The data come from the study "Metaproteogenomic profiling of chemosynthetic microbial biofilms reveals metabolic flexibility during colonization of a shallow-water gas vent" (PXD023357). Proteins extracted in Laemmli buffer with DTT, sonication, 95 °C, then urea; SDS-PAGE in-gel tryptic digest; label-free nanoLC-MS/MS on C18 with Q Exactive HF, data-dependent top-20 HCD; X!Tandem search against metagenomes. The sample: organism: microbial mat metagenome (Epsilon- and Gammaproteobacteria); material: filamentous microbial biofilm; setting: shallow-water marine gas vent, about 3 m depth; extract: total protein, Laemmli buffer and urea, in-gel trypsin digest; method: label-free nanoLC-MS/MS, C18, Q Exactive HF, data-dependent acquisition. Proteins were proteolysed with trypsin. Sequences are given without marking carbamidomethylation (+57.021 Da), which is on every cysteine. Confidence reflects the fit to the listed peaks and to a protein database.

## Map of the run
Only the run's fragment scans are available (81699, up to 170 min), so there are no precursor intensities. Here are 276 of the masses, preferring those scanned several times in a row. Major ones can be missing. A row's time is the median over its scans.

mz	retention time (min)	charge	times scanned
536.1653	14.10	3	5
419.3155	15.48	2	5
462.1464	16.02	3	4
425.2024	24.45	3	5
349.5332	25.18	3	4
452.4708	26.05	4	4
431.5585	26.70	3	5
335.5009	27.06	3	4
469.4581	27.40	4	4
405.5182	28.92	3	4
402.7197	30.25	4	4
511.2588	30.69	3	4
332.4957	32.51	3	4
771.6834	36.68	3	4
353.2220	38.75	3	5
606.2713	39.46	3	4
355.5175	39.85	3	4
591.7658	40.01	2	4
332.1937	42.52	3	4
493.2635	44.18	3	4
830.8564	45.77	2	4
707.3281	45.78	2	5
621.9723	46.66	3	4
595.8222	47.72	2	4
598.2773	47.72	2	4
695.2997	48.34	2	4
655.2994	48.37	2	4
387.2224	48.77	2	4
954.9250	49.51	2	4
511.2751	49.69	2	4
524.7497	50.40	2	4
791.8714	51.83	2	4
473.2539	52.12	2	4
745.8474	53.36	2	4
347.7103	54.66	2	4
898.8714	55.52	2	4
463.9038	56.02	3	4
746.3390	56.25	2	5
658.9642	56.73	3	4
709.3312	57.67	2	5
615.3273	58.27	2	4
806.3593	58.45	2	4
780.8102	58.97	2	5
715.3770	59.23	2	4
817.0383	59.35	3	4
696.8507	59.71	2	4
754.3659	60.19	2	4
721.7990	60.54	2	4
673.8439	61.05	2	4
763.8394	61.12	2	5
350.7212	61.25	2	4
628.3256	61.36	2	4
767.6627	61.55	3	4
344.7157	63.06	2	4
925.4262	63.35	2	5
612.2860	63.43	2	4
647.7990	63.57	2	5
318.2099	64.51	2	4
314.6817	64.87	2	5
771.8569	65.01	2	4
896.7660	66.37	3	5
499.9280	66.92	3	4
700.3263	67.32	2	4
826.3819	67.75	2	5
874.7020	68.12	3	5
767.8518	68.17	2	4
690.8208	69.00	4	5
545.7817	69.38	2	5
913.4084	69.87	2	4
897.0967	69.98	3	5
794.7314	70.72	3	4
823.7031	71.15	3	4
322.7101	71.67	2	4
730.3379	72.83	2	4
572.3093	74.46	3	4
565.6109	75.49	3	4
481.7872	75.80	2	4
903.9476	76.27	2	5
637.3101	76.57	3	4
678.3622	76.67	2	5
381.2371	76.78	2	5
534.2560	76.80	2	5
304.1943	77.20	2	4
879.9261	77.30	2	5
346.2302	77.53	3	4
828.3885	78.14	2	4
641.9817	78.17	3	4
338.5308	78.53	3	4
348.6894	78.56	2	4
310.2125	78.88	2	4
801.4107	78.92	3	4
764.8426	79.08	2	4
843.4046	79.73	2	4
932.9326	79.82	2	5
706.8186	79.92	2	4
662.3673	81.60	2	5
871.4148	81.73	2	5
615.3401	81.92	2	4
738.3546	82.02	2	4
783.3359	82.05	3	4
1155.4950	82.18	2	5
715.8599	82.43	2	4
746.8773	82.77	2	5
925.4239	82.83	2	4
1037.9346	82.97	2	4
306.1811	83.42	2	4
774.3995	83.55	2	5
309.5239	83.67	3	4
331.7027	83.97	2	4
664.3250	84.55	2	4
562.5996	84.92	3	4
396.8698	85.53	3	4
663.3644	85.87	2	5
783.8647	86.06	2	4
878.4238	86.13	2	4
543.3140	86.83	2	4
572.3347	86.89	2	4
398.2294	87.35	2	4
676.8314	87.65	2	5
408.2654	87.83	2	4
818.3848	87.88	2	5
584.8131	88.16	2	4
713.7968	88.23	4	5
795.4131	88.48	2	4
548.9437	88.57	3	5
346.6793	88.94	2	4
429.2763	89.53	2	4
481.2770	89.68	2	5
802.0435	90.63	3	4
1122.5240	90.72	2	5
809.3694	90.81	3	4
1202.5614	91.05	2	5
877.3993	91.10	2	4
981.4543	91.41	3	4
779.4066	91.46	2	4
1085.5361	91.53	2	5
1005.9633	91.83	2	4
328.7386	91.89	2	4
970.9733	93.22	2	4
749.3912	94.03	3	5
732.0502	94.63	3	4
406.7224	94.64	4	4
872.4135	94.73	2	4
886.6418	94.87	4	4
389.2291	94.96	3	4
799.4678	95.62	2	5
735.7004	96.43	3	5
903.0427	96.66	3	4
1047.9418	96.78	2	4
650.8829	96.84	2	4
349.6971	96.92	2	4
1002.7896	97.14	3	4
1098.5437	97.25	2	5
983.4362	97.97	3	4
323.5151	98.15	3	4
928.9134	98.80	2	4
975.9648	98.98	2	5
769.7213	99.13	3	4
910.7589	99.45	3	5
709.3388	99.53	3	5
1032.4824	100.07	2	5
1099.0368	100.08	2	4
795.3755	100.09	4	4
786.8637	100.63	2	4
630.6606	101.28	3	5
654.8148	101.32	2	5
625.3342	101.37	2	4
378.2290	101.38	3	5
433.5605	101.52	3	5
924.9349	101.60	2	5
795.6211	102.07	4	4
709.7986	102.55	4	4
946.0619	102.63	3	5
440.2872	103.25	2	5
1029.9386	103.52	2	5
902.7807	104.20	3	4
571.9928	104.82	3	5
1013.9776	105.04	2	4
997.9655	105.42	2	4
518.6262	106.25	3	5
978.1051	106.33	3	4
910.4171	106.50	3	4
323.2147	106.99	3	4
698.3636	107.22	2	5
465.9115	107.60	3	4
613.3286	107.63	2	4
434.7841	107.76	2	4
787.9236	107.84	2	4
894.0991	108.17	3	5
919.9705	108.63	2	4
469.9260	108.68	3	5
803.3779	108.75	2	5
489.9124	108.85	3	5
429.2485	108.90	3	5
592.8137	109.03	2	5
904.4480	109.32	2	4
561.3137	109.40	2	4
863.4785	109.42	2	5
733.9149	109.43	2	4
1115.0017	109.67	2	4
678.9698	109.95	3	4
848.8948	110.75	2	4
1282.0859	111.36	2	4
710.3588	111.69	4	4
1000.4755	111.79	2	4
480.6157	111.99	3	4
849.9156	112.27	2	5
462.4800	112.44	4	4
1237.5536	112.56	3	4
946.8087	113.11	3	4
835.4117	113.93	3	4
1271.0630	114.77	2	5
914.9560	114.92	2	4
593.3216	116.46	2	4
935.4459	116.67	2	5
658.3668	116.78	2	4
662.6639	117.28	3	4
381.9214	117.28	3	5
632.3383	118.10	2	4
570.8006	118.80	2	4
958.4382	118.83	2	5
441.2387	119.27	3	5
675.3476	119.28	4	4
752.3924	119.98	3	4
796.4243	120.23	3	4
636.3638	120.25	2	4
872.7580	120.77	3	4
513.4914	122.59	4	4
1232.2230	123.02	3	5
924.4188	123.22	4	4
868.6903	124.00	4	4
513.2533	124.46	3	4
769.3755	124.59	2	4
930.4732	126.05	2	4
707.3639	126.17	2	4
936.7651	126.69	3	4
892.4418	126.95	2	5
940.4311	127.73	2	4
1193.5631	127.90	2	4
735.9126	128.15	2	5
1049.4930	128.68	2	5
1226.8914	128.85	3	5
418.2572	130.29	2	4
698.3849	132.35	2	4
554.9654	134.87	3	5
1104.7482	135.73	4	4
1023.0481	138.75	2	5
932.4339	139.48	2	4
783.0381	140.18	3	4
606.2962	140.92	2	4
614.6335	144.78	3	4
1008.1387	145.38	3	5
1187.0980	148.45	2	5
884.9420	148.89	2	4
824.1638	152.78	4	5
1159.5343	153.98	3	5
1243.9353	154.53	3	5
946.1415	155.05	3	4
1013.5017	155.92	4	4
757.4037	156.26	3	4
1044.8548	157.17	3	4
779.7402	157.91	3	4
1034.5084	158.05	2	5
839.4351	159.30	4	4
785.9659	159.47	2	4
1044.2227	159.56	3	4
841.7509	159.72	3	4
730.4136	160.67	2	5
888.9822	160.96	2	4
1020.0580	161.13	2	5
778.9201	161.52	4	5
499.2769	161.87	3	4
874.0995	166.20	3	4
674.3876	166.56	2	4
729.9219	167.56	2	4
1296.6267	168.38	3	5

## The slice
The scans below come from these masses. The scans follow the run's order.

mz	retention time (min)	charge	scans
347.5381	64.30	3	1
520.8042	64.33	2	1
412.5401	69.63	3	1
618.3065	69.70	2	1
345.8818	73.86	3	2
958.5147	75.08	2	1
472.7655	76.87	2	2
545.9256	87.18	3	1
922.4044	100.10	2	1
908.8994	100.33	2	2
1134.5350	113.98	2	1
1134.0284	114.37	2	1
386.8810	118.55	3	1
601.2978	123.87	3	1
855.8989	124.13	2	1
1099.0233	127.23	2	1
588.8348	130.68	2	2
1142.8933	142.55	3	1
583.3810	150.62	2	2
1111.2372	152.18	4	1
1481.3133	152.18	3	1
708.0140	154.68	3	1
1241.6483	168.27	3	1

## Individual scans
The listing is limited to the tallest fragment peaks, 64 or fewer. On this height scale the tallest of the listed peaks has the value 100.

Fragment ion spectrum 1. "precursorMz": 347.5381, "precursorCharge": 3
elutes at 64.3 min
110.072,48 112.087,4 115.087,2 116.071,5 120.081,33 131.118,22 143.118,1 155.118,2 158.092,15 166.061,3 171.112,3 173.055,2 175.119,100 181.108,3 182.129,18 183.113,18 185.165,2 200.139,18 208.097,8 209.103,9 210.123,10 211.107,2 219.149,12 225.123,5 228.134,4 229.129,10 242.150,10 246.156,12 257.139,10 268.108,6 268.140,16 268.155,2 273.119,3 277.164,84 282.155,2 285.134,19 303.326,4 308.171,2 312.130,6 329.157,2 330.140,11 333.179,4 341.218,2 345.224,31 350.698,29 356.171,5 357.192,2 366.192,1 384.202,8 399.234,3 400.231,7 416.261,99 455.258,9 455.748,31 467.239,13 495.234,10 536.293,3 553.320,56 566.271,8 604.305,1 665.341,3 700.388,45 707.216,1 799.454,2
Shortlist:
1) LQVFHAVAR (0.99)
Peak labels: H immonium = 110.072; R-NH3 immonium = 112.087; F immonium = 120.081; int(AV-CO) = 143.118; y1-NH3 = 158.092; int(AV) = 171.112; y1 = 175.119; int(HA-CO) = 181.108; int(QV-CO) = 200.139; int(HA) = 209.103; b2-NH3 = 225.123; int(QV) = 228.134; y2-NH3 = 229.129; b2 = 242.150; y2 = 246.156; int(FH-CO) = 257.139; y5²⁺ = 277.164; int(FH) = 285.134; int(HAV) = 308.171; b3 = 341.218; y3 = 345.224; y6²⁺ = 350.698; int(FHA) = 356.171; int(VFH) = 384.202; y4-NH3 = 399.234; y7²⁺ = 400.231; y4 = 416.261; y8-NH3²⁺ = 455.748; y5-NH3 = 536.293; y5 = 553.320; y6 = 700.388; y7 = 799.454

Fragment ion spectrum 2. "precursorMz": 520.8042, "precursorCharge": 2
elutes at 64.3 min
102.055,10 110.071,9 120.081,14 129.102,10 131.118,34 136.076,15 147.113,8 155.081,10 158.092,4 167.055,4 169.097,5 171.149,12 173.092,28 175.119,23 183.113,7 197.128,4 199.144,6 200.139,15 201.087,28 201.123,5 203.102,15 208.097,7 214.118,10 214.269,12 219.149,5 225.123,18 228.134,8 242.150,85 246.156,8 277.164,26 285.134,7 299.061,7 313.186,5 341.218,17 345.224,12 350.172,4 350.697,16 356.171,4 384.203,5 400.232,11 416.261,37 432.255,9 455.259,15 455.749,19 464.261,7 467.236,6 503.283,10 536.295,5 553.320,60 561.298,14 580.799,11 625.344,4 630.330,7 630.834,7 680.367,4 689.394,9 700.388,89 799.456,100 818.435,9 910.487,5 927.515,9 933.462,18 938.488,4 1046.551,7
The same neutral mass as scan 1, at another charge and at about the same time. Shared peaks include scan 1's y3, y4, y5, y5²⁺, y6, y6²⁺, y7 and y7²⁺.
Shortlist:
1) LQVFHAVAR (0.99)
Peak labels: H immonium = 110.071; F immonium = 120.081; y1-NH3 = 158.092; y1 = 175.119; int(QV-CO) = 200.139; b2-NH3 = 225.123; int(QV) = 228.134; b2 = 242.150; y2 = 246.156; y5²⁺ = 277.164; int(FH) = 285.134; b3 = 341.218; y3 = 345.224; y6²⁺ = 350.697; int(FHA) = 356.171; int(VFH) = 384.203; y7²⁺ = 400.232; y4 = 416.261; y8-NH3²⁺ = 455.749; y8²⁺ = 464.261; y5-NH3 = 536.295; y5 = 553.320; b5 = 625.344; y6 = 700.388; y7 = 799.456; y8-NH3 = 910.487; y8 = 927.515

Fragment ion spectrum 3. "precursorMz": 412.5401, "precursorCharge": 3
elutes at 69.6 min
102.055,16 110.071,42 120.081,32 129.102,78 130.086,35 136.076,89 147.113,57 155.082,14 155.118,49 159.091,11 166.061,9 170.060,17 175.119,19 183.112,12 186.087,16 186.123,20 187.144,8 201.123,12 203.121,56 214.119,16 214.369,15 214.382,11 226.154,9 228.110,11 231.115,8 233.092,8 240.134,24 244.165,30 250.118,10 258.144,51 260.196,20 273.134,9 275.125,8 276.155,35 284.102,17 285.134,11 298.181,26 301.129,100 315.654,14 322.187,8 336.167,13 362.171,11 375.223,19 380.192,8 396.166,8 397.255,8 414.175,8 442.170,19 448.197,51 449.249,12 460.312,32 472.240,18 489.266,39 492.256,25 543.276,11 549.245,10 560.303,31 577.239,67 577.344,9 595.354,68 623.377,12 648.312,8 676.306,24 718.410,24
Shortlist:
1) YHFEVANVEK (0.99)
Peak labels: E immonium = 102.055; H immonium = 110.071; F immonium = 120.081; y1-H2O = 129.102; y1-NH3 = 130.086; Y immonium = 136.076; y1 = 147.113; int(AN) = 186.087; int(NV-CO) = 186.123; int(NV) = 214.119; y2-H2O = 258.144; a2 = 273.134; y2 = 276.155; int(HF) = 285.134; b2 = 301.129; y3 = 375.223; int(HFE-H2O) = 396.166; int(HFE) = 414.175; b3 = 448.197; y4-NH3 = 472.240; y4 = 489.266; y5-NH3 = 543.276; a4 = 549.245; y5 = 560.303; b4 = 577.239; a5 = 648.312; b5 = 676.306

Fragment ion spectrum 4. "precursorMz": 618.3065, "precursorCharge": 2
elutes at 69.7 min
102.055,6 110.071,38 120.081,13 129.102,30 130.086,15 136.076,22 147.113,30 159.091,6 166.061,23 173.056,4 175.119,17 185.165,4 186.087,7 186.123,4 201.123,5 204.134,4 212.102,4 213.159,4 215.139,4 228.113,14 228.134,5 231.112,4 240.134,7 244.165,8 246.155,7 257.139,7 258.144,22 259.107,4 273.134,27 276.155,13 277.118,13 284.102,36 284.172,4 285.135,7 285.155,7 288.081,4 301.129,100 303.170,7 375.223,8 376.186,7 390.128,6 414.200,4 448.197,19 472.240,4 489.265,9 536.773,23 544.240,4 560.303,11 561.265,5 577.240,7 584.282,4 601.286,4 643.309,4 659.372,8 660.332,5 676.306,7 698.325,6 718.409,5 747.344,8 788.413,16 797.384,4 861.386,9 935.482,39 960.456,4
The same neutral mass as scan 3, at another charge and at about the same time. The peaks in common include that scan's b3, b4, b5, y1, y2, y3, y4 and y5.
Shortlist:
1) YHFEVANVEK (0.99)
Peak labels: E immonium = 102.055; H immonium = 110.071; F immonium = 120.081; y1-H2O = 129.102; y1-NH3 = 130.086; Y immonium = 136.076; y1 = 147.113; int(AN) = 186.087; int(HF-CO) = 257.139; y2-H2O = 258.144; int(FE-H2O) = 259.107; a2 = 273.134; y2 = 276.155; int(FE) = 277.118; int(HF) = 285.135; int(VAN) = 285.155; b2 = 301.129; y3 = 375.223; int(FEV) = 376.186; int(EVAN) = 414.200; b3 = 448.197; y4-NH3 = 472.240; y4 = 489.265; y9²⁺ = 536.773; y5 = 560.303; b4 = 577.240; y6 = 659.372; b5 = 676.306; b6 = 747.344; y7 = 788.413; b7 = 861.386; y8 = 935.482; b8 = 960.456

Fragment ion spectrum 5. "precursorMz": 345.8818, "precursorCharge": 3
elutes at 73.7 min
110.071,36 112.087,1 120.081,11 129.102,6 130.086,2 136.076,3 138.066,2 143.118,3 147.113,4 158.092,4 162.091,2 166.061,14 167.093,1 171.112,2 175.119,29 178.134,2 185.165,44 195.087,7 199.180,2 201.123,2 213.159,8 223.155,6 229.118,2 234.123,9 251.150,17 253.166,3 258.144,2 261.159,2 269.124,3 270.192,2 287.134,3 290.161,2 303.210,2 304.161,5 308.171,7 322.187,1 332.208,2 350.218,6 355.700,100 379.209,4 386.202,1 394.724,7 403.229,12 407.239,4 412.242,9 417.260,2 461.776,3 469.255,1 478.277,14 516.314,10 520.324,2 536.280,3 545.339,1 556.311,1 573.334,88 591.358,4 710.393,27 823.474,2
Shortlist:
1) LVIHGLVER (0.90)
Peak labels: H immonium = 110.071; R-NH3 immonium = 112.087; int(GL-CO) = 143.118; y1-NH3 = 158.092; int(HG-CO) = 167.093; int(GL) = 171.112; y1 = 175.119; a2 = 185.165; int(HG) = 195.087; int(VE-CO) = 201.123; b2 = 213.159; int(IH-CO) = 223.155; int(VE) = 229.118; int(IH) = 251.150; y2-NH3 = 287.134; y2 = 304.161; int(IHG) = 308.171; int(VIH) = 350.218; y6²⁺ = 355.700; y3-NH3 = 386.202; y3 = 403.229; int(VIHG) = 407.239; y7²⁺ = 412.242; y8²⁺ = 461.776; y4 = 516.314; b5 = 520.324; y5-NH3 = 556.311; y5 = 573.334; y6 = 710.393; y7 = 823.474

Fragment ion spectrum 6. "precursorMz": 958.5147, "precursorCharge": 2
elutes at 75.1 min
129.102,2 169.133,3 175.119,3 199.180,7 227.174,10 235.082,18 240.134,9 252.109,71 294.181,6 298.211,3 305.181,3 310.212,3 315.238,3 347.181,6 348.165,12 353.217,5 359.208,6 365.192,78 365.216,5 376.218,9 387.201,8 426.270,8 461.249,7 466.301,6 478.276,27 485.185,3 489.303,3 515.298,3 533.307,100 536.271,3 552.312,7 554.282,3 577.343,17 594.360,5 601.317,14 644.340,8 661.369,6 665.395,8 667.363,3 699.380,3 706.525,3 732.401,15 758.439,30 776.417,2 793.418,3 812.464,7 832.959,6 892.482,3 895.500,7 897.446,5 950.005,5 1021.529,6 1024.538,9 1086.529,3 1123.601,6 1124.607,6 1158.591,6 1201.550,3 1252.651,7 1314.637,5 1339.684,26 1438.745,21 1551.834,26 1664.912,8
Shortlist:
1) NHIIVSEVEHPATIASAK (0.99)
Peak labels: y1-H2O = 129.102; int(II-CO) = 199.180; int(II) = 227.174; b2-NH3 = 235.082; b2 = 252.109; y3 = 305.181; b3-H2O = 347.181; b3-NH3 = 348.165; b3 = 365.192; y4 = 376.218; b4-NH3 = 461.249; b4 = 478.276; y5 = 489.303; b5 = 577.343; y8 = 758.439; y15²⁺ = 776.417; b7 = 793.418; y16²⁺ = 832.959; b8 = 892.482; y9 = 895.500; prec-NH3²⁺ = 950.005; b9 = 1021.529; y10 = 1024.538; y11 = 1123.601; y11 isotope = 1124.607; b10 = 1158.591; y12 = 1252.651; y13 = 1339.684; y14 = 1438.745; y15 = 1551.834; y16 = 1664.912

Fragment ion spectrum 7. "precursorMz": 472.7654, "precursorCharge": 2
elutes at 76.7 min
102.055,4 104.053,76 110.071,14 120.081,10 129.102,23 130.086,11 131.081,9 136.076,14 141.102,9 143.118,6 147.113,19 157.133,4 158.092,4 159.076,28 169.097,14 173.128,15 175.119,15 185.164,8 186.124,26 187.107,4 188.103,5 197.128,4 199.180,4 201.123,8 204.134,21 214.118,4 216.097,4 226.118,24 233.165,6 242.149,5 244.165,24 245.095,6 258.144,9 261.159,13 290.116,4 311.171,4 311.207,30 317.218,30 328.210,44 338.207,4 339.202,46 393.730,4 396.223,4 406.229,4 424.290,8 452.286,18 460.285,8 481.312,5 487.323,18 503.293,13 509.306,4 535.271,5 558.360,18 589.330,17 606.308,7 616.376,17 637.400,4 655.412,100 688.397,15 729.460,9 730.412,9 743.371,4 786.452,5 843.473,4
Shortlist:
1) TGMPAGIIGK (0.99)
Peak labels: M immonium = 104.053; y1-H2O = 129.102; y1-NH3 = 130.086; a2 = 131.081; int(PA-CO) = 141.102; y1 = 147.113; b2 = 159.076; int(PA) = 169.097; y2-H2O = 186.124; y2-NH3 = 187.107; y2 = 204.134; int(PAG) = 226.118; int(AGI) = 242.149; y5²⁺ = 244.165; b3 = 290.116; y3 = 317.218; y7²⁺ = 328.210; int(PAGI) = 339.202; y8²⁺ = 393.730; int(PAGII) = 452.286; y5 = 487.323; int(PAGIIG) = 509.306; y6 = 558.360; y7 = 655.412; y8 = 786.452; y9 = 843.473

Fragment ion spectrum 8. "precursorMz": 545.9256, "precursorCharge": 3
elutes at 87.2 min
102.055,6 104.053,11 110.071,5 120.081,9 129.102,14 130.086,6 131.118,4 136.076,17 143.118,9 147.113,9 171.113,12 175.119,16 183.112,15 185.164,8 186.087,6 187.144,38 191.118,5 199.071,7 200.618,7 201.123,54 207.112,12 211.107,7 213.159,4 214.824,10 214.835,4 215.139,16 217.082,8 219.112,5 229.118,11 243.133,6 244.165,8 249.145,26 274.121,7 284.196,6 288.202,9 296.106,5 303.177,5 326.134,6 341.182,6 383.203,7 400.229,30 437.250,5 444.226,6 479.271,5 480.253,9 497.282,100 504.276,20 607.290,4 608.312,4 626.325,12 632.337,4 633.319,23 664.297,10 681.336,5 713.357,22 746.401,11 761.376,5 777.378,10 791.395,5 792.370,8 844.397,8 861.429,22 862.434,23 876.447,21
Shortlist:
1) VALCYGQMSEPPGAR (0.99)
Peak labels: E immonium = 102.055; M immonium = 104.053; Y immonium = 136.076; a2 = 143.118; b2 = 171.113; y1 = 175.119; int(GQ) = 186.087; int(SE-H2O) = 199.071; y4²⁺ = 200.618; int(SE) = 217.082; y5²⁺ = 249.145; int(LC) = 274.121; b3 = 284.196; y3 = 303.177; y4-NH3 = 383.203; y4 = 400.229; b4 = 444.226; y5-NH3 = 480.253; y5 = 497.282; b5 = 607.290; y6-H2O = 608.312; y6 = 626.325; y7 = 713.357; b7 = 792.370; y8 = 844.397

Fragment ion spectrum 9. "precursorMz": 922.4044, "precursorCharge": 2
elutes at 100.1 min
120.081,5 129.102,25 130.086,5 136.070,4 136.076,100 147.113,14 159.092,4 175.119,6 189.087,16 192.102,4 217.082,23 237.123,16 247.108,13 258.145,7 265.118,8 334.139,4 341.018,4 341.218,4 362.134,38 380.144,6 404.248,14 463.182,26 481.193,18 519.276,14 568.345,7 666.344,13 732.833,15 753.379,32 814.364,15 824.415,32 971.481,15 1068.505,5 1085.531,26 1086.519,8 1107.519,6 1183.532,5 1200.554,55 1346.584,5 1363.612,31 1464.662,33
Shortlist:
1) DTYTYDNFASFDKEK (0.99)
Peak labels: F immonium = 120.081; y1-H2O = 129.102; y1-NH3 = 130.086; Y immonium = 136.076; y1 = 147.113; a2 = 189.087; b2 = 217.082; int(TY-CO) = 237.123; int(TY-H2O) = 247.108; y2-H2O = 258.145; int(TY) = 265.118; b3-H2O = 362.134; b3 = 380.144; y3 = 404.248; b4-H2O = 463.182; b4 = 481.193; y4 = 519.276; y5 = 666.344; y12²⁺ = 732.833; y6 = 753.379; y13²⁺ = 814.364; y7 = 824.415; y8 = 971.481; y9-NH3 = 1068.505; y9 = 1085.531; y10-NH3 = 1183.532; y10 = 1200.554; y11-NH3 = 1346.584; y11 = 1363.612; y12 = 1464.662

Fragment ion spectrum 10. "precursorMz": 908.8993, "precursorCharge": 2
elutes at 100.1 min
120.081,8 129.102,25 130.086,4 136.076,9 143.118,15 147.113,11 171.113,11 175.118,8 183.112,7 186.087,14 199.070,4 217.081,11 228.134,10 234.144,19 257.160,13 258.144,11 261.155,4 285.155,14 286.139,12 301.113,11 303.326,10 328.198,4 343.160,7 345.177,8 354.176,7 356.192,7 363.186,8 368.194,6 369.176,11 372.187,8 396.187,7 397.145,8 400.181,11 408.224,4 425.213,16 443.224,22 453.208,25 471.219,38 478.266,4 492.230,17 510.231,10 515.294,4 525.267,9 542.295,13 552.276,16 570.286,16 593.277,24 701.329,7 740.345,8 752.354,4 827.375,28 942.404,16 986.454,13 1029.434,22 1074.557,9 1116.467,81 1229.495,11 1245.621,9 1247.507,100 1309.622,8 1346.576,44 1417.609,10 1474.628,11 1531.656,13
Shortlist:
1) DGLGGAVMSSDSFTEESK (0.99)
Peak labels: F immonium = 120.081; y1-H2O = 129.102; y1-NH3 = 130.086; int(GL-CO) = 143.118; y1 = 147.113; int(GL) = 171.113; int(GGA) = 186.087; int(ES-H2O) = 199.070; int(ES) = 217.081; int(GLG) = 228.134; y2 = 234.144; a3 = 258.144; int(GLGG) = 285.155; b3 = 286.139; b4 = 343.160; y3-H2O = 345.177; y3 = 363.186; a5 = 372.187; b5 = 400.181; a6 = 443.224; b6-H2O = 453.208; b6 = 471.219; y4 = 492.230; a7 = 542.295; b7-H2O = 552.276; b7 = 570.286; y5 = 593.277; b8 = 701.329; y6 = 740.345; y7 = 827.375; y8 = 942.404; y9 = 1029.434; y10 = 1116.467; y11-H2O = 1229.495; y11 = 1247.507; y12 = 1346.576; y13 = 1417.609; y14 = 1474.628; y15 = 1531.656

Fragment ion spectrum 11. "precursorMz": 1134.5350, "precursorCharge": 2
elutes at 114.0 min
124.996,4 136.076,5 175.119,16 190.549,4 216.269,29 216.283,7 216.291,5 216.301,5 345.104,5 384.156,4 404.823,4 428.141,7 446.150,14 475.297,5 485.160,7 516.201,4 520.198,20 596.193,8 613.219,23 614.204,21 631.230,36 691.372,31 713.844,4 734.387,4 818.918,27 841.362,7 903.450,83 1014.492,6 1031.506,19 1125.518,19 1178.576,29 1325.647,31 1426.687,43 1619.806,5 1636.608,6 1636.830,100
Shortlist:
1) N[Deamidated]GGDTGQPITFFQPDSETAKR picked at isotope +1 (0.90)
Peak labels: y1 = 175.119; b4 = 345.104; b5-H2O = 428.141; b5 = 446.150; y4 = 475.297; b6-H2O = 485.160; b7-H2O = 613.219; b7-NH3 = 614.204; b7 = 631.230; y6 = 691.372; y12²⁺ = 713.844; int(PITFFQ) = 734.387; y14²⁺ = 818.918; b9 = 841.362; y8 = 903.450; y9 = 1031.506; prec-NH3²⁺ = 1125.518; y10 = 1178.576; y11 = 1325.647; y12 = 1426.687; y14-NH3 = 1619.806; y14 = 1636.830

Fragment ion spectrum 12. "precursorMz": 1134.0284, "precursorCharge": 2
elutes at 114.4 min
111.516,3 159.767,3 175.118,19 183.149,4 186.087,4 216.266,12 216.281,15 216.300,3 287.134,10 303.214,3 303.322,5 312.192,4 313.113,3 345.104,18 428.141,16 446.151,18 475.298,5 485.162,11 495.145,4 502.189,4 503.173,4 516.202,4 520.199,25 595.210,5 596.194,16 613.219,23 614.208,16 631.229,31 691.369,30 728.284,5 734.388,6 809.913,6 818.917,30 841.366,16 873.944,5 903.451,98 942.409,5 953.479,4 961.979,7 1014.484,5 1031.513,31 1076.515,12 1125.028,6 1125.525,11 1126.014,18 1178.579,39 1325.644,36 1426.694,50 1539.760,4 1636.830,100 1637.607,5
Shortlist:
1) N[Deamidated]GGDTGQPITFFQPDSETAKR (0.99)
Peak labels: y1 = 175.118; int(GQ) = 186.087; int(TGQ) = 287.134; y2 = 303.214; int(PIT) = 312.192; b4 = 345.104; b5-H2O = 428.141; b5 = 446.151; y4 = 475.298; b6-H2O = 485.162; b6 = 503.173; b7-H2O = 613.219; b7-NH3 = 614.208; b7 = 631.229; y6 = 691.369; b8 = 728.284; int(PITFFQ) = 734.388; y14-H2O²⁺ = 809.913; y14²⁺ = 818.917; b9 = 841.366; y15-H2O²⁺ = 873.944; y8 = 903.451; b10 = 942.409; y17²⁺ = 961.979; y9-NH3 = 1014.484; y9 = 1031.513; y20²⁺ = 1076.515; prec-H2O²⁺ = 1125.028; prec-NH3²⁺ = 1125.525; y10 = 1178.579; y11 = 1325.644; y12 = 1426.694; y14 = 1636.830

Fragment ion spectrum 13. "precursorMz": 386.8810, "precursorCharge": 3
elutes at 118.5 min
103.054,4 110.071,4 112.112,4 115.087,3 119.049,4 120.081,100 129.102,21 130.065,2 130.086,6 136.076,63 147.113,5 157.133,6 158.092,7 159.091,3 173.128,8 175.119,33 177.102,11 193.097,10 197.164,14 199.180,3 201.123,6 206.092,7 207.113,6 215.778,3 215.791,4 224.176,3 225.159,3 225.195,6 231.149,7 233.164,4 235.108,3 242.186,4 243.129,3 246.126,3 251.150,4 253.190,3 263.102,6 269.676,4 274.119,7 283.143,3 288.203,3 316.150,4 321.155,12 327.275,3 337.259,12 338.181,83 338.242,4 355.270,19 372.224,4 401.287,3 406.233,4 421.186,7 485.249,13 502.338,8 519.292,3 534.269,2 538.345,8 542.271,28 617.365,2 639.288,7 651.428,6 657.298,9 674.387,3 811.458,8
Shortlist:
1) KLLFDGFYR (0.99)
Peak labels: F immonium = 120.081; Y immonium = 136.076; y1-NH3 = 158.092; y1 = 175.119; b2-H2O = 224.176; b2-NH3 = 225.159; int(FD-CO) = 235.108; b2 = 242.186; y3²⁺ = 243.129; int(FD) = 263.102; y2-NH3 = 321.155; a3 = 327.275; b3-H2O = 337.259; y2 = 338.181; b3-NH3 = 338.242; b3 = 355.270; y3 = 485.249; b4 = 502.338; y4 = 542.271; b5 = 617.365; y5-H2O = 639.288; y5 = 657.298; b6 = 674.387

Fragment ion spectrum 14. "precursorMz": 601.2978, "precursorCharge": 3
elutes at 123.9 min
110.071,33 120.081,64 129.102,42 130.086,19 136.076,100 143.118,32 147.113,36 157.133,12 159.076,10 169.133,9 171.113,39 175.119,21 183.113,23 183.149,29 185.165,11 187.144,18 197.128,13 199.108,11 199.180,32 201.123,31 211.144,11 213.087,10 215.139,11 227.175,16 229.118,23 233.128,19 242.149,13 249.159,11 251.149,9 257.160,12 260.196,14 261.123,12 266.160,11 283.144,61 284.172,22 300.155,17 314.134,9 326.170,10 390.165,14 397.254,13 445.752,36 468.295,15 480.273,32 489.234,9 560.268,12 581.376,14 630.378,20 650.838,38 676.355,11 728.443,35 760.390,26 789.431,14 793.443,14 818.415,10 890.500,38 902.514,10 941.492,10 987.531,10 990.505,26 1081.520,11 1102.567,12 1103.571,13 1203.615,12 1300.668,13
Shortlist:
1) LDDGTPTDCVFLALHK (0.99)
Peak labels: H immonium = 110.071; F immonium = 120.081; y1-H2O = 129.102; y1-NH3 = 130.086; y1 = 147.113; a2 = 201.123; b2 = 229.118; y2-H2O = 266.160; y2 = 284.172; int(TPT) = 300.155; int(PTD) = 314.134; y3 = 397.254; y4 = 468.295; y5 = 581.376; y11²⁺ = 650.838; y6 = 728.443; y9 = 1102.567; y9 isotope = 1103.571; y10 = 1203.615; y11 = 1300.668

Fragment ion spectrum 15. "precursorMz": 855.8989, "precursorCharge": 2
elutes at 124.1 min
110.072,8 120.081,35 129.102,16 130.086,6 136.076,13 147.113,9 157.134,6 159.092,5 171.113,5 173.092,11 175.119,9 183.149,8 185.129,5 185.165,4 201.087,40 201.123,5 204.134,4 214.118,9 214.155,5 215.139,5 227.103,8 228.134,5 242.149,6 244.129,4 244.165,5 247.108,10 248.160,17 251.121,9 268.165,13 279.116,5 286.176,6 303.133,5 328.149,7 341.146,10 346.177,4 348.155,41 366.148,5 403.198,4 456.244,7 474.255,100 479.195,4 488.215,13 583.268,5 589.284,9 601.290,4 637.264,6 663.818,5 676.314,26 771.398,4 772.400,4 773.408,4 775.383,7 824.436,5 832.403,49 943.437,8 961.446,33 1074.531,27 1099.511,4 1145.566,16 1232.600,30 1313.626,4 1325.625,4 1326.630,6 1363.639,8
Shortlist:
1) AEFM[Oxidation]AALEGVSDPETK (0.99)
Peak labels: F immonium = 120.081; y1-H2O = 129.102; y1-NH3 = 130.086; y1 = 147.113; int(AL-CO) = 157.134; a2 = 173.092; int(AL) = 185.129; b2 = 201.087; int(PE) = 227.103; int(GVS) = 244.129; y2 = 248.160; int(PET) = 328.149; b3 = 348.155; int(FM[Oxidation]A) = 366.148; int(M[Oxidation]AAL) = 403.198; y4-H2O = 456.244; y4 = 474.255; y5 = 589.284; b6 = 637.264; y6 = 676.314; y7 = 775.383; y8 = 832.403; y9-H2O = 943.437; y9 = 961.446; y10 = 1074.531; y11 = 1145.566; y13 = 1363.639

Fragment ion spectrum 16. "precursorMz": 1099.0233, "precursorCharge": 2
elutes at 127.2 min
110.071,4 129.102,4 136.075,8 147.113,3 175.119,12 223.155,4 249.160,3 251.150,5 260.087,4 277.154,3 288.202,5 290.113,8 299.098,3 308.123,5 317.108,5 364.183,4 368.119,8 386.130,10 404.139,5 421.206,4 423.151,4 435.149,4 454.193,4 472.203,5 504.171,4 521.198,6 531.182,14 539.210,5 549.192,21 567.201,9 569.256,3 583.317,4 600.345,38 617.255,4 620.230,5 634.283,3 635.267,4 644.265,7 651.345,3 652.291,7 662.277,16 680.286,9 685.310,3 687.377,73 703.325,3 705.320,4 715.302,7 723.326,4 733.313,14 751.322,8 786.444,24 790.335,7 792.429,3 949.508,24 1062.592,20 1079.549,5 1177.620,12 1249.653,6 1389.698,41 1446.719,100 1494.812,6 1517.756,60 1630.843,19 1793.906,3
Shortlist:
1) SGDGSYLAGPDDLYVSPSQIR (0.99)
Peak labels: Y immonium = 136.075; y1 = 175.119; int(YL-CO) = 249.160; b3 = 260.087; int(YL) = 277.154; y2 = 288.202; int(GSY-H2O) = 290.113; b4-H2O = 299.098; int(GSY) = 308.123; b4 = 317.108; int(SYL) = 364.183; b5-H2O = 386.130; b5 = 404.139; int(GSYL) = 421.206; int(DGSY) = 423.151; a6 = 539.210; b6-H2O = 549.192; b6 = 567.201; y5-NH3 = 583.317; y5 = 600.345; a7 = 652.291; b7-H2O = 662.277; b7 = 680.286; y6 = 687.377; int(PDDLYV) = 703.325; a8 = 723.326; b8-H2O = 733.313; b8 = 751.322; y7 = 786.444; b9-H2O = 790.335; y8 = 949.508; y9 = 1062.592; y10 = 1177.620; y12 = 1389.698; y13 = 1446.719; y14 = 1517.756; y15 = 1630.843; y16 = 1793.906

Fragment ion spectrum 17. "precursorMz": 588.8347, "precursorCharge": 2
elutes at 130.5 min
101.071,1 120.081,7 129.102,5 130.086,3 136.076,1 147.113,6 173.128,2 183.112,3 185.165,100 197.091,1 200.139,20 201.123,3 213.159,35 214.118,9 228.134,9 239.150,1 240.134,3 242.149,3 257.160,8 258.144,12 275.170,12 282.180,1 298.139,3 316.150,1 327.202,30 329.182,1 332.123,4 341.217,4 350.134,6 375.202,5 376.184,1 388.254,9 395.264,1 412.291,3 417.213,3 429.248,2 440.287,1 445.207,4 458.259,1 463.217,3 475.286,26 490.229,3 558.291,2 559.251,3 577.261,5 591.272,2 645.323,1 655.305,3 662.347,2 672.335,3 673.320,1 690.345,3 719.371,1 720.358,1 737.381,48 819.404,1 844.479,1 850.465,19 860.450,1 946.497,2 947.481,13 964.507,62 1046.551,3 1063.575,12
Shortlist:
1) IVNLFDSLQK (0.50)
2) IVNIFDSLQK (0.50)
The I/L forms fit the peaks equally well.
Peak labels (top candidate): Q immonium = 101.071; F immonium = 120.081; y1-H2O = 129.102; y1-NH3 = 130.086; y1 = 147.113; int(SL-CO) = 173.128; int(SL-H2O) = 183.112; a2 = 185.165; int(NL-CO) = 200.139; int(SL) = 201.123; b2 = 213.159; int(VN) = 214.118; int(NL) = 228.134; int(LQ) = 242.149; y2-H2O = 257.160; y2-NH3 = 258.144; y2 = 275.170; int(DSL-H2O) = 298.139; int(DSL) = 316.150; b3 = 327.202; int(SLQ) = 329.182; int(FDS-H2O) = 332.123; int(FDS) = 350.134; int(NLF) = 375.202; int(LFD) = 376.184; y3 = 388.254; a4 = 412.291; b4 = 440.287; y4-NH3 = 458.259; int(LFDS) = 463.217; y4 = 475.286; int(NLFD) = 490.229; y6-H2O = 719.371; y6-NH3 = 720.358; y6 = 737.381; y7 = 850.465; y8-H2O = 946.497; y8-NH3 = 947.481; y8 = 964.507; y9-NH3 = 1046.551; y9 = 1063.575

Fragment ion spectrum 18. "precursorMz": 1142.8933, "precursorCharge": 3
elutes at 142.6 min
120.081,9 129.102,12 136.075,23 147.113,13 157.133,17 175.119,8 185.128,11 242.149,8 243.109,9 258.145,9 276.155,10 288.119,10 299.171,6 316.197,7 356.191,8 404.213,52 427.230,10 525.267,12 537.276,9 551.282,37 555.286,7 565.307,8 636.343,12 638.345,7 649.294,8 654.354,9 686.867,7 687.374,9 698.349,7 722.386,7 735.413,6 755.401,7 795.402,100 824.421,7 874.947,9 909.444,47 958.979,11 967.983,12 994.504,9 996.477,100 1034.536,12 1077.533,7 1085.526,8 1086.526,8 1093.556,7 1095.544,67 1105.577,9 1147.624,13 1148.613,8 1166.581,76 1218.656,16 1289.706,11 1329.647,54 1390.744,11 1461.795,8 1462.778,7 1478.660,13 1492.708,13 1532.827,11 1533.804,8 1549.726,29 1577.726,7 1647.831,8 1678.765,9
Shortlist:
1) ALGGQGAVTAAHIAATAADTEGYYAVSNPFFGAEK (0.99)
Peak labels: F immonium = 120.081; y1-H2O = 129.102; Y immonium = 136.075; y1 = 147.113; a2 = 157.133; b2 = 185.128; b3 = 242.149; int(GGQ) = 243.109; y2-H2O = 258.145; y2 = 276.155; int(ADT) = 288.119; b4 = 299.171; int(LGGQ) = 356.191; y4 = 404.213; b5 = 427.230; b7-H2O = 537.276; y5 = 551.282; b7 = 555.286; b13-H2O²⁺ = 565.307; b8-H2O = 636.343; int(PFFGAE) = 649.294; b8 = 654.354; b16-H2O²⁺ = 686.867; b16-H2O²⁺ isotope = 687.374; y6 = 698.349; b17-H2O²⁺ = 722.386; b9 = 755.401; y7 = 795.402; b19²⁺ = 824.421; b20²⁺ = 874.947; y8 = 909.444; b22-H2O²⁺ = 958.979; b22²⁺ = 967.983; y9 = 996.477; b12 = 1034.536; y10-H2O = 1077.533; y10 = 1095.544; b13 = 1147.624; y11 = 1166.581; b14 = 1218.656; y12 = 1329.647; b16 = 1390.744; y13 = 1492.708; b18 = 1532.827; y14 = 1549.726; b19 = 1647.831; y15 = 1678.765

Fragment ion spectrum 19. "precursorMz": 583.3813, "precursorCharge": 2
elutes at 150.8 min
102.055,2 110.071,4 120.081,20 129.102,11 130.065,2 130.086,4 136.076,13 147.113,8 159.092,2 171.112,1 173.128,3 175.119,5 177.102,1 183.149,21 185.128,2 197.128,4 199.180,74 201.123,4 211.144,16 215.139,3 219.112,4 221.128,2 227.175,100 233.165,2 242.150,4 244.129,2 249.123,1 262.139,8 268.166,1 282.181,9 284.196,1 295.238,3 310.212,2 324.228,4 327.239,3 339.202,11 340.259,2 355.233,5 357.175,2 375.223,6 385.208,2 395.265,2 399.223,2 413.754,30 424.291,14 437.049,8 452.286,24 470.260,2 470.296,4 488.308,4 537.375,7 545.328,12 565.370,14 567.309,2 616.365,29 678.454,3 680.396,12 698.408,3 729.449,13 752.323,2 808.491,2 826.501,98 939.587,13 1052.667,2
Shortlist:
1) ILIPLAGIIDK (0.75)
2) ILIPLAGLIDK (0.25)
The I/L forms fit the peaks equally well.
Peak labels (top candidate): y1-H2O = 129.102; y1-NH3 = 130.086; y1 = 147.113; int(GI) = 171.112; int(IP-CO) = 183.149; int(LA) = 185.128; a2 = 199.180; int(IP) = 211.144; b2 = 227.175; int(LAG) = 242.150; y2-H2O = 244.129; y2 = 262.139; int(PLA) = 282.181; int(GII) = 284.196; int(LIP) = 324.228; int(PLAG) = 339.202; b3 = 340.259; int(LAGI) = 355.233; y3 = 375.223; int(IPLA) = 395.265; int(GIID) = 399.223; y8²⁺ = 413.754; int(PLAGI) = 452.286; y9²⁺ = 470.296; y4 = 488.308; y5 = 545.328; int(PLAGII) = 565.370; y6 = 616.365; b7 = 678.454; y7 = 729.449; y8-H2O = 808.491; y8 = 826.501; y9 = 939.587; y10 = 1052.667

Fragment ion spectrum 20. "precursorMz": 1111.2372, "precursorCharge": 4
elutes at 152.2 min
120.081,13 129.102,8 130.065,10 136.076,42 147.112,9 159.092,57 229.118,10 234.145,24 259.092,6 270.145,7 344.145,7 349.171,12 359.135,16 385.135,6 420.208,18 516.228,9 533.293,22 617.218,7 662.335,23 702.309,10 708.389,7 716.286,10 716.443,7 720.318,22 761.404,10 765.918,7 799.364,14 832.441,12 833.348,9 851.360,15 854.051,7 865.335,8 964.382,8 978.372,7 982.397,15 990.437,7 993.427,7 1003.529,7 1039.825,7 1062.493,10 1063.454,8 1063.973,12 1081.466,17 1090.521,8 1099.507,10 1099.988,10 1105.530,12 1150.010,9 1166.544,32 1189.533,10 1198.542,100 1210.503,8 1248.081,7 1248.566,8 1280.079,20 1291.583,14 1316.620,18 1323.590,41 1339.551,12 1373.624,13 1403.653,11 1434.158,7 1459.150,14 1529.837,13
Shortlist:
1) LDDTAGFMMVEEWGDVSYPTAFGM[Oxidation]EDKSPEEEAVELADSK (0.99)
Peak labels: F immonium = 120.081; y1-H2O = 129.102; Y immonium = 136.076; y1 = 147.112; W immonium = 159.092; b2 = 229.118; y2 = 234.145; int(EE) = 259.092; int(PTA) = 270.145; b3 = 344.145; y3 = 349.171; int(WGD) = 359.135; y4 = 420.208; b5 = 516.228; y5 = 533.293; y6 = 662.335; b7-H2O = 702.309; b7 = 720.318; y7 = 761.404; y22³⁺ = 799.364; y8 = 832.441; b8-H2O = 833.348; b8 = 851.360; b9-H2O = 964.382; b9 = 982.397; y18²⁺ = 990.437; b10-H2O = 1063.454; y19²⁺ = 1063.973; b10 = 1081.466; y10 = 1090.521; y21²⁺ = 1150.010; y22-CH4SO²⁺ = 1166.544; y22-H2O²⁺ = 1189.533; y22²⁺ = 1198.542; b11 = 1210.503; y23-CH4SO²⁺ = 1248.081; y23²⁺ = 1280.079; y24-CH4SO²⁺ = 1291.583; y12 = 1316.620; y24²⁺ = 1323.590; b12 = 1339.551; y13 = 1403.653; y27²⁺ = 1459.150

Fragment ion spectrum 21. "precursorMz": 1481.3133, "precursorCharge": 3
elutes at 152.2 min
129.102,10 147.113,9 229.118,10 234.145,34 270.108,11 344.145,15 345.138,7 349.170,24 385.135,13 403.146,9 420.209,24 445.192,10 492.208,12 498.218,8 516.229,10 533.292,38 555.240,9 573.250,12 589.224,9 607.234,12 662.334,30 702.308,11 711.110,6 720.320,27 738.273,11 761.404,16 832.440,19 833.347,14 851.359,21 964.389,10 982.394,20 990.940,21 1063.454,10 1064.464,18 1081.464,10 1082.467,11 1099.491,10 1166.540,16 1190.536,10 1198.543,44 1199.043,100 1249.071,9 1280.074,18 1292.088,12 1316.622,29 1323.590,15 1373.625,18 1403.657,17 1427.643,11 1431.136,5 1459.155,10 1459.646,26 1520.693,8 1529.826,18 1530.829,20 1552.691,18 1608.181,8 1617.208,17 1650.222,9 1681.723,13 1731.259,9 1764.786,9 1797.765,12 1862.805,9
The same neutral mass as scan 20, in a different charge state and at about the same time. The peaks in common include scan 20's y7, y8, y12, y13, y22²⁺, y23²⁺, y24²⁺ and y27²⁺.
Shortlist:
1) LDDTAGFMMVEEWGDVSYPTAFGM[Oxidation]EDKSPEEEAVELADSK (0.98)
Peak labels: y1-H2O = 129.102; y1 = 147.113; b2 = 229.118; y2 = 234.145; b3 = 344.145; int(DTAG) = 345.138; y3 = 349.170; int(DDTA) = 403.146; y4 = 420.209; b4 = 445.192; b5-H2O = 498.218; b5 = 516.229; y5 = 533.292; b6-H2O = 555.240; b6 = 573.250; y6 = 662.334; b7-H2O = 702.308; b7 = 720.320; y7 = 761.404; y8 = 832.440; b8-H2O = 833.347; b8 = 851.359; b9-H2O = 964.389; b9 = 982.394; b10-H2O = 1063.454; b10 = 1081.464; b10 isotope = 1082.467; y20²⁺ = 1099.491; y22-CH4SO²⁺ = 1166.540; y22²⁺ = 1198.543; y22²⁺ isotope = 1199.043; y23²⁺ = 1280.074; y12 = 1316.622; y24²⁺ = 1323.590; y13 = 1403.657; y27²⁺ = 1459.155; y27²⁺ isotope = 1459.646

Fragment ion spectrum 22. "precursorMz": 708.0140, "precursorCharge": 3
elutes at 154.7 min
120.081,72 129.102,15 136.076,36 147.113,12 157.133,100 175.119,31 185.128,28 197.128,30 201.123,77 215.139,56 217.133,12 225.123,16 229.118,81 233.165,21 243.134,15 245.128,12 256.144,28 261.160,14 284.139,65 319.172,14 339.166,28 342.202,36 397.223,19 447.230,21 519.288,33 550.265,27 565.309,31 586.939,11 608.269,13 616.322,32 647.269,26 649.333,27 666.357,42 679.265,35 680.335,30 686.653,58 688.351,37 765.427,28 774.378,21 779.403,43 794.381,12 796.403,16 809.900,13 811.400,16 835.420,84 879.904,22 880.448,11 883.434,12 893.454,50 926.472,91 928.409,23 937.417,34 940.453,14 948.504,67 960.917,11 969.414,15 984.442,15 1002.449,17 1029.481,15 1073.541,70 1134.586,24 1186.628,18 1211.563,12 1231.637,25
Shortlist: unassigned
A peptide near this m/z would explain some peaks: DILFFVDNIYR [z=2] - y1 = 175.119; b2 = 229.118; b3 = 342.202; y4 = 565.309; y5 = 680.335; y6 = 779.403; y7 = 926.472; y8 = 1073.541; y9 = 1186.628

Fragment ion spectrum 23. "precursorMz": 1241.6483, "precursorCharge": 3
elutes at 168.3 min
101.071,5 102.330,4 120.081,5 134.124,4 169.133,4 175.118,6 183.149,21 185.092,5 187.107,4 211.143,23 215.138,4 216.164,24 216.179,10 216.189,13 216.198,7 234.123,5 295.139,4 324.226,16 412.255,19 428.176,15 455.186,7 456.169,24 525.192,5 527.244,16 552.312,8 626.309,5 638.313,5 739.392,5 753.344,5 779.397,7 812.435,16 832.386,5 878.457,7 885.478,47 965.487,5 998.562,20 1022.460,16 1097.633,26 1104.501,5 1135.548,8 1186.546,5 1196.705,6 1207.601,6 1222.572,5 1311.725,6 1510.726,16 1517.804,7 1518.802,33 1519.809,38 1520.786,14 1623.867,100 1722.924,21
Shortlist:
1) TLMM[Oxidation]STNNLLSPANGDPIIVPSQDVVLGLYYITR picked at isotope +1 (0.50)
2) TLM[Oxidation]MSTNNLLSPANGDPIIVPSQDVVLGLYYITR picked at isotope +1 (0.35)
Too few site-determining ions to place the modification firmly.
Peak labels (top candidate): Q immonium = 101.071; y1 = 175.118; int(PI-CO) = 183.149; int(SP) = 185.092; int(PI) = 211.143; b2 = 215.138; int(PII) = 324.226; int(PSQD) = 428.176; int(PANGD) = 455.186; int(PSQDV) = 527.244; y4 = 552.312; int(PSQDVV) = 626.309; y14²⁺ = 812.435; y7 = 885.478; y8 = 998.562; b9 = 1022.460; y9 = 1097.633; b10 = 1135.548; y10 = 1196.705; b11 = 1222.572; y11 = 1311.725; y14 = 1623.867; y15 = 1722.924

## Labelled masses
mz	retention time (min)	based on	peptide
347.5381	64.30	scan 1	LQVFHAVAR
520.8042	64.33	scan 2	LQVFHAVAR
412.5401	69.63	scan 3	YHFEVANVEK
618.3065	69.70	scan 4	YHFEVANVEK
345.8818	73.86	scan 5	LVIHGLVER
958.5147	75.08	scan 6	NHIIVSEVEHPATIASAK
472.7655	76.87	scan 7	TGMPAGIIGK
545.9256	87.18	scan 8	VALCYGQMSEPPGAR
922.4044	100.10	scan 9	DTYTYDNFASFDKEK
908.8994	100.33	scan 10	DGLGGAVMSSDSFTEESK
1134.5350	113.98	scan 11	N[Deamidated]GGDTGQPITFFQPDSETAKR picked at isotope +1
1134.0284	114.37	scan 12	N[Deamidated]GGDTGQPITFFQPDSETAKR
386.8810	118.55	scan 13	KLLFDGFYR
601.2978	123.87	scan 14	LDDGTPTDCVFLALHK
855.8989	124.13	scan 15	AEFM[Oxidation]AALEGVSDPETK
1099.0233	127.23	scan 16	SGDGSYLAGPDDLYVSPSQIR
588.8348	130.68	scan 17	IVNLFDSLQK (I or L uncertain)
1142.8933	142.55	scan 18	ALGGQGAVTAAHIAATAADTEGYYAVSNPFFGAEK
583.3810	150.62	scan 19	ILIPLAGIIDK (I or L uncertain)
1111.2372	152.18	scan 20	LDDTAGFMMVEEWGDVSYPTAFGM[Oxidation]EDKSPEEEAVELADSK
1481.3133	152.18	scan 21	LDDTAGFMMVEEWGDVSYPTAFGM[Oxidation]EDKSPEEEAVELADSK
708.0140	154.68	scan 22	not assigned
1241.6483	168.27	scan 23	TLMM[Oxidation]STNNLLSPANGDPIIVPSQDVVLGLYYITR picked at isotope +1 (site uncertain)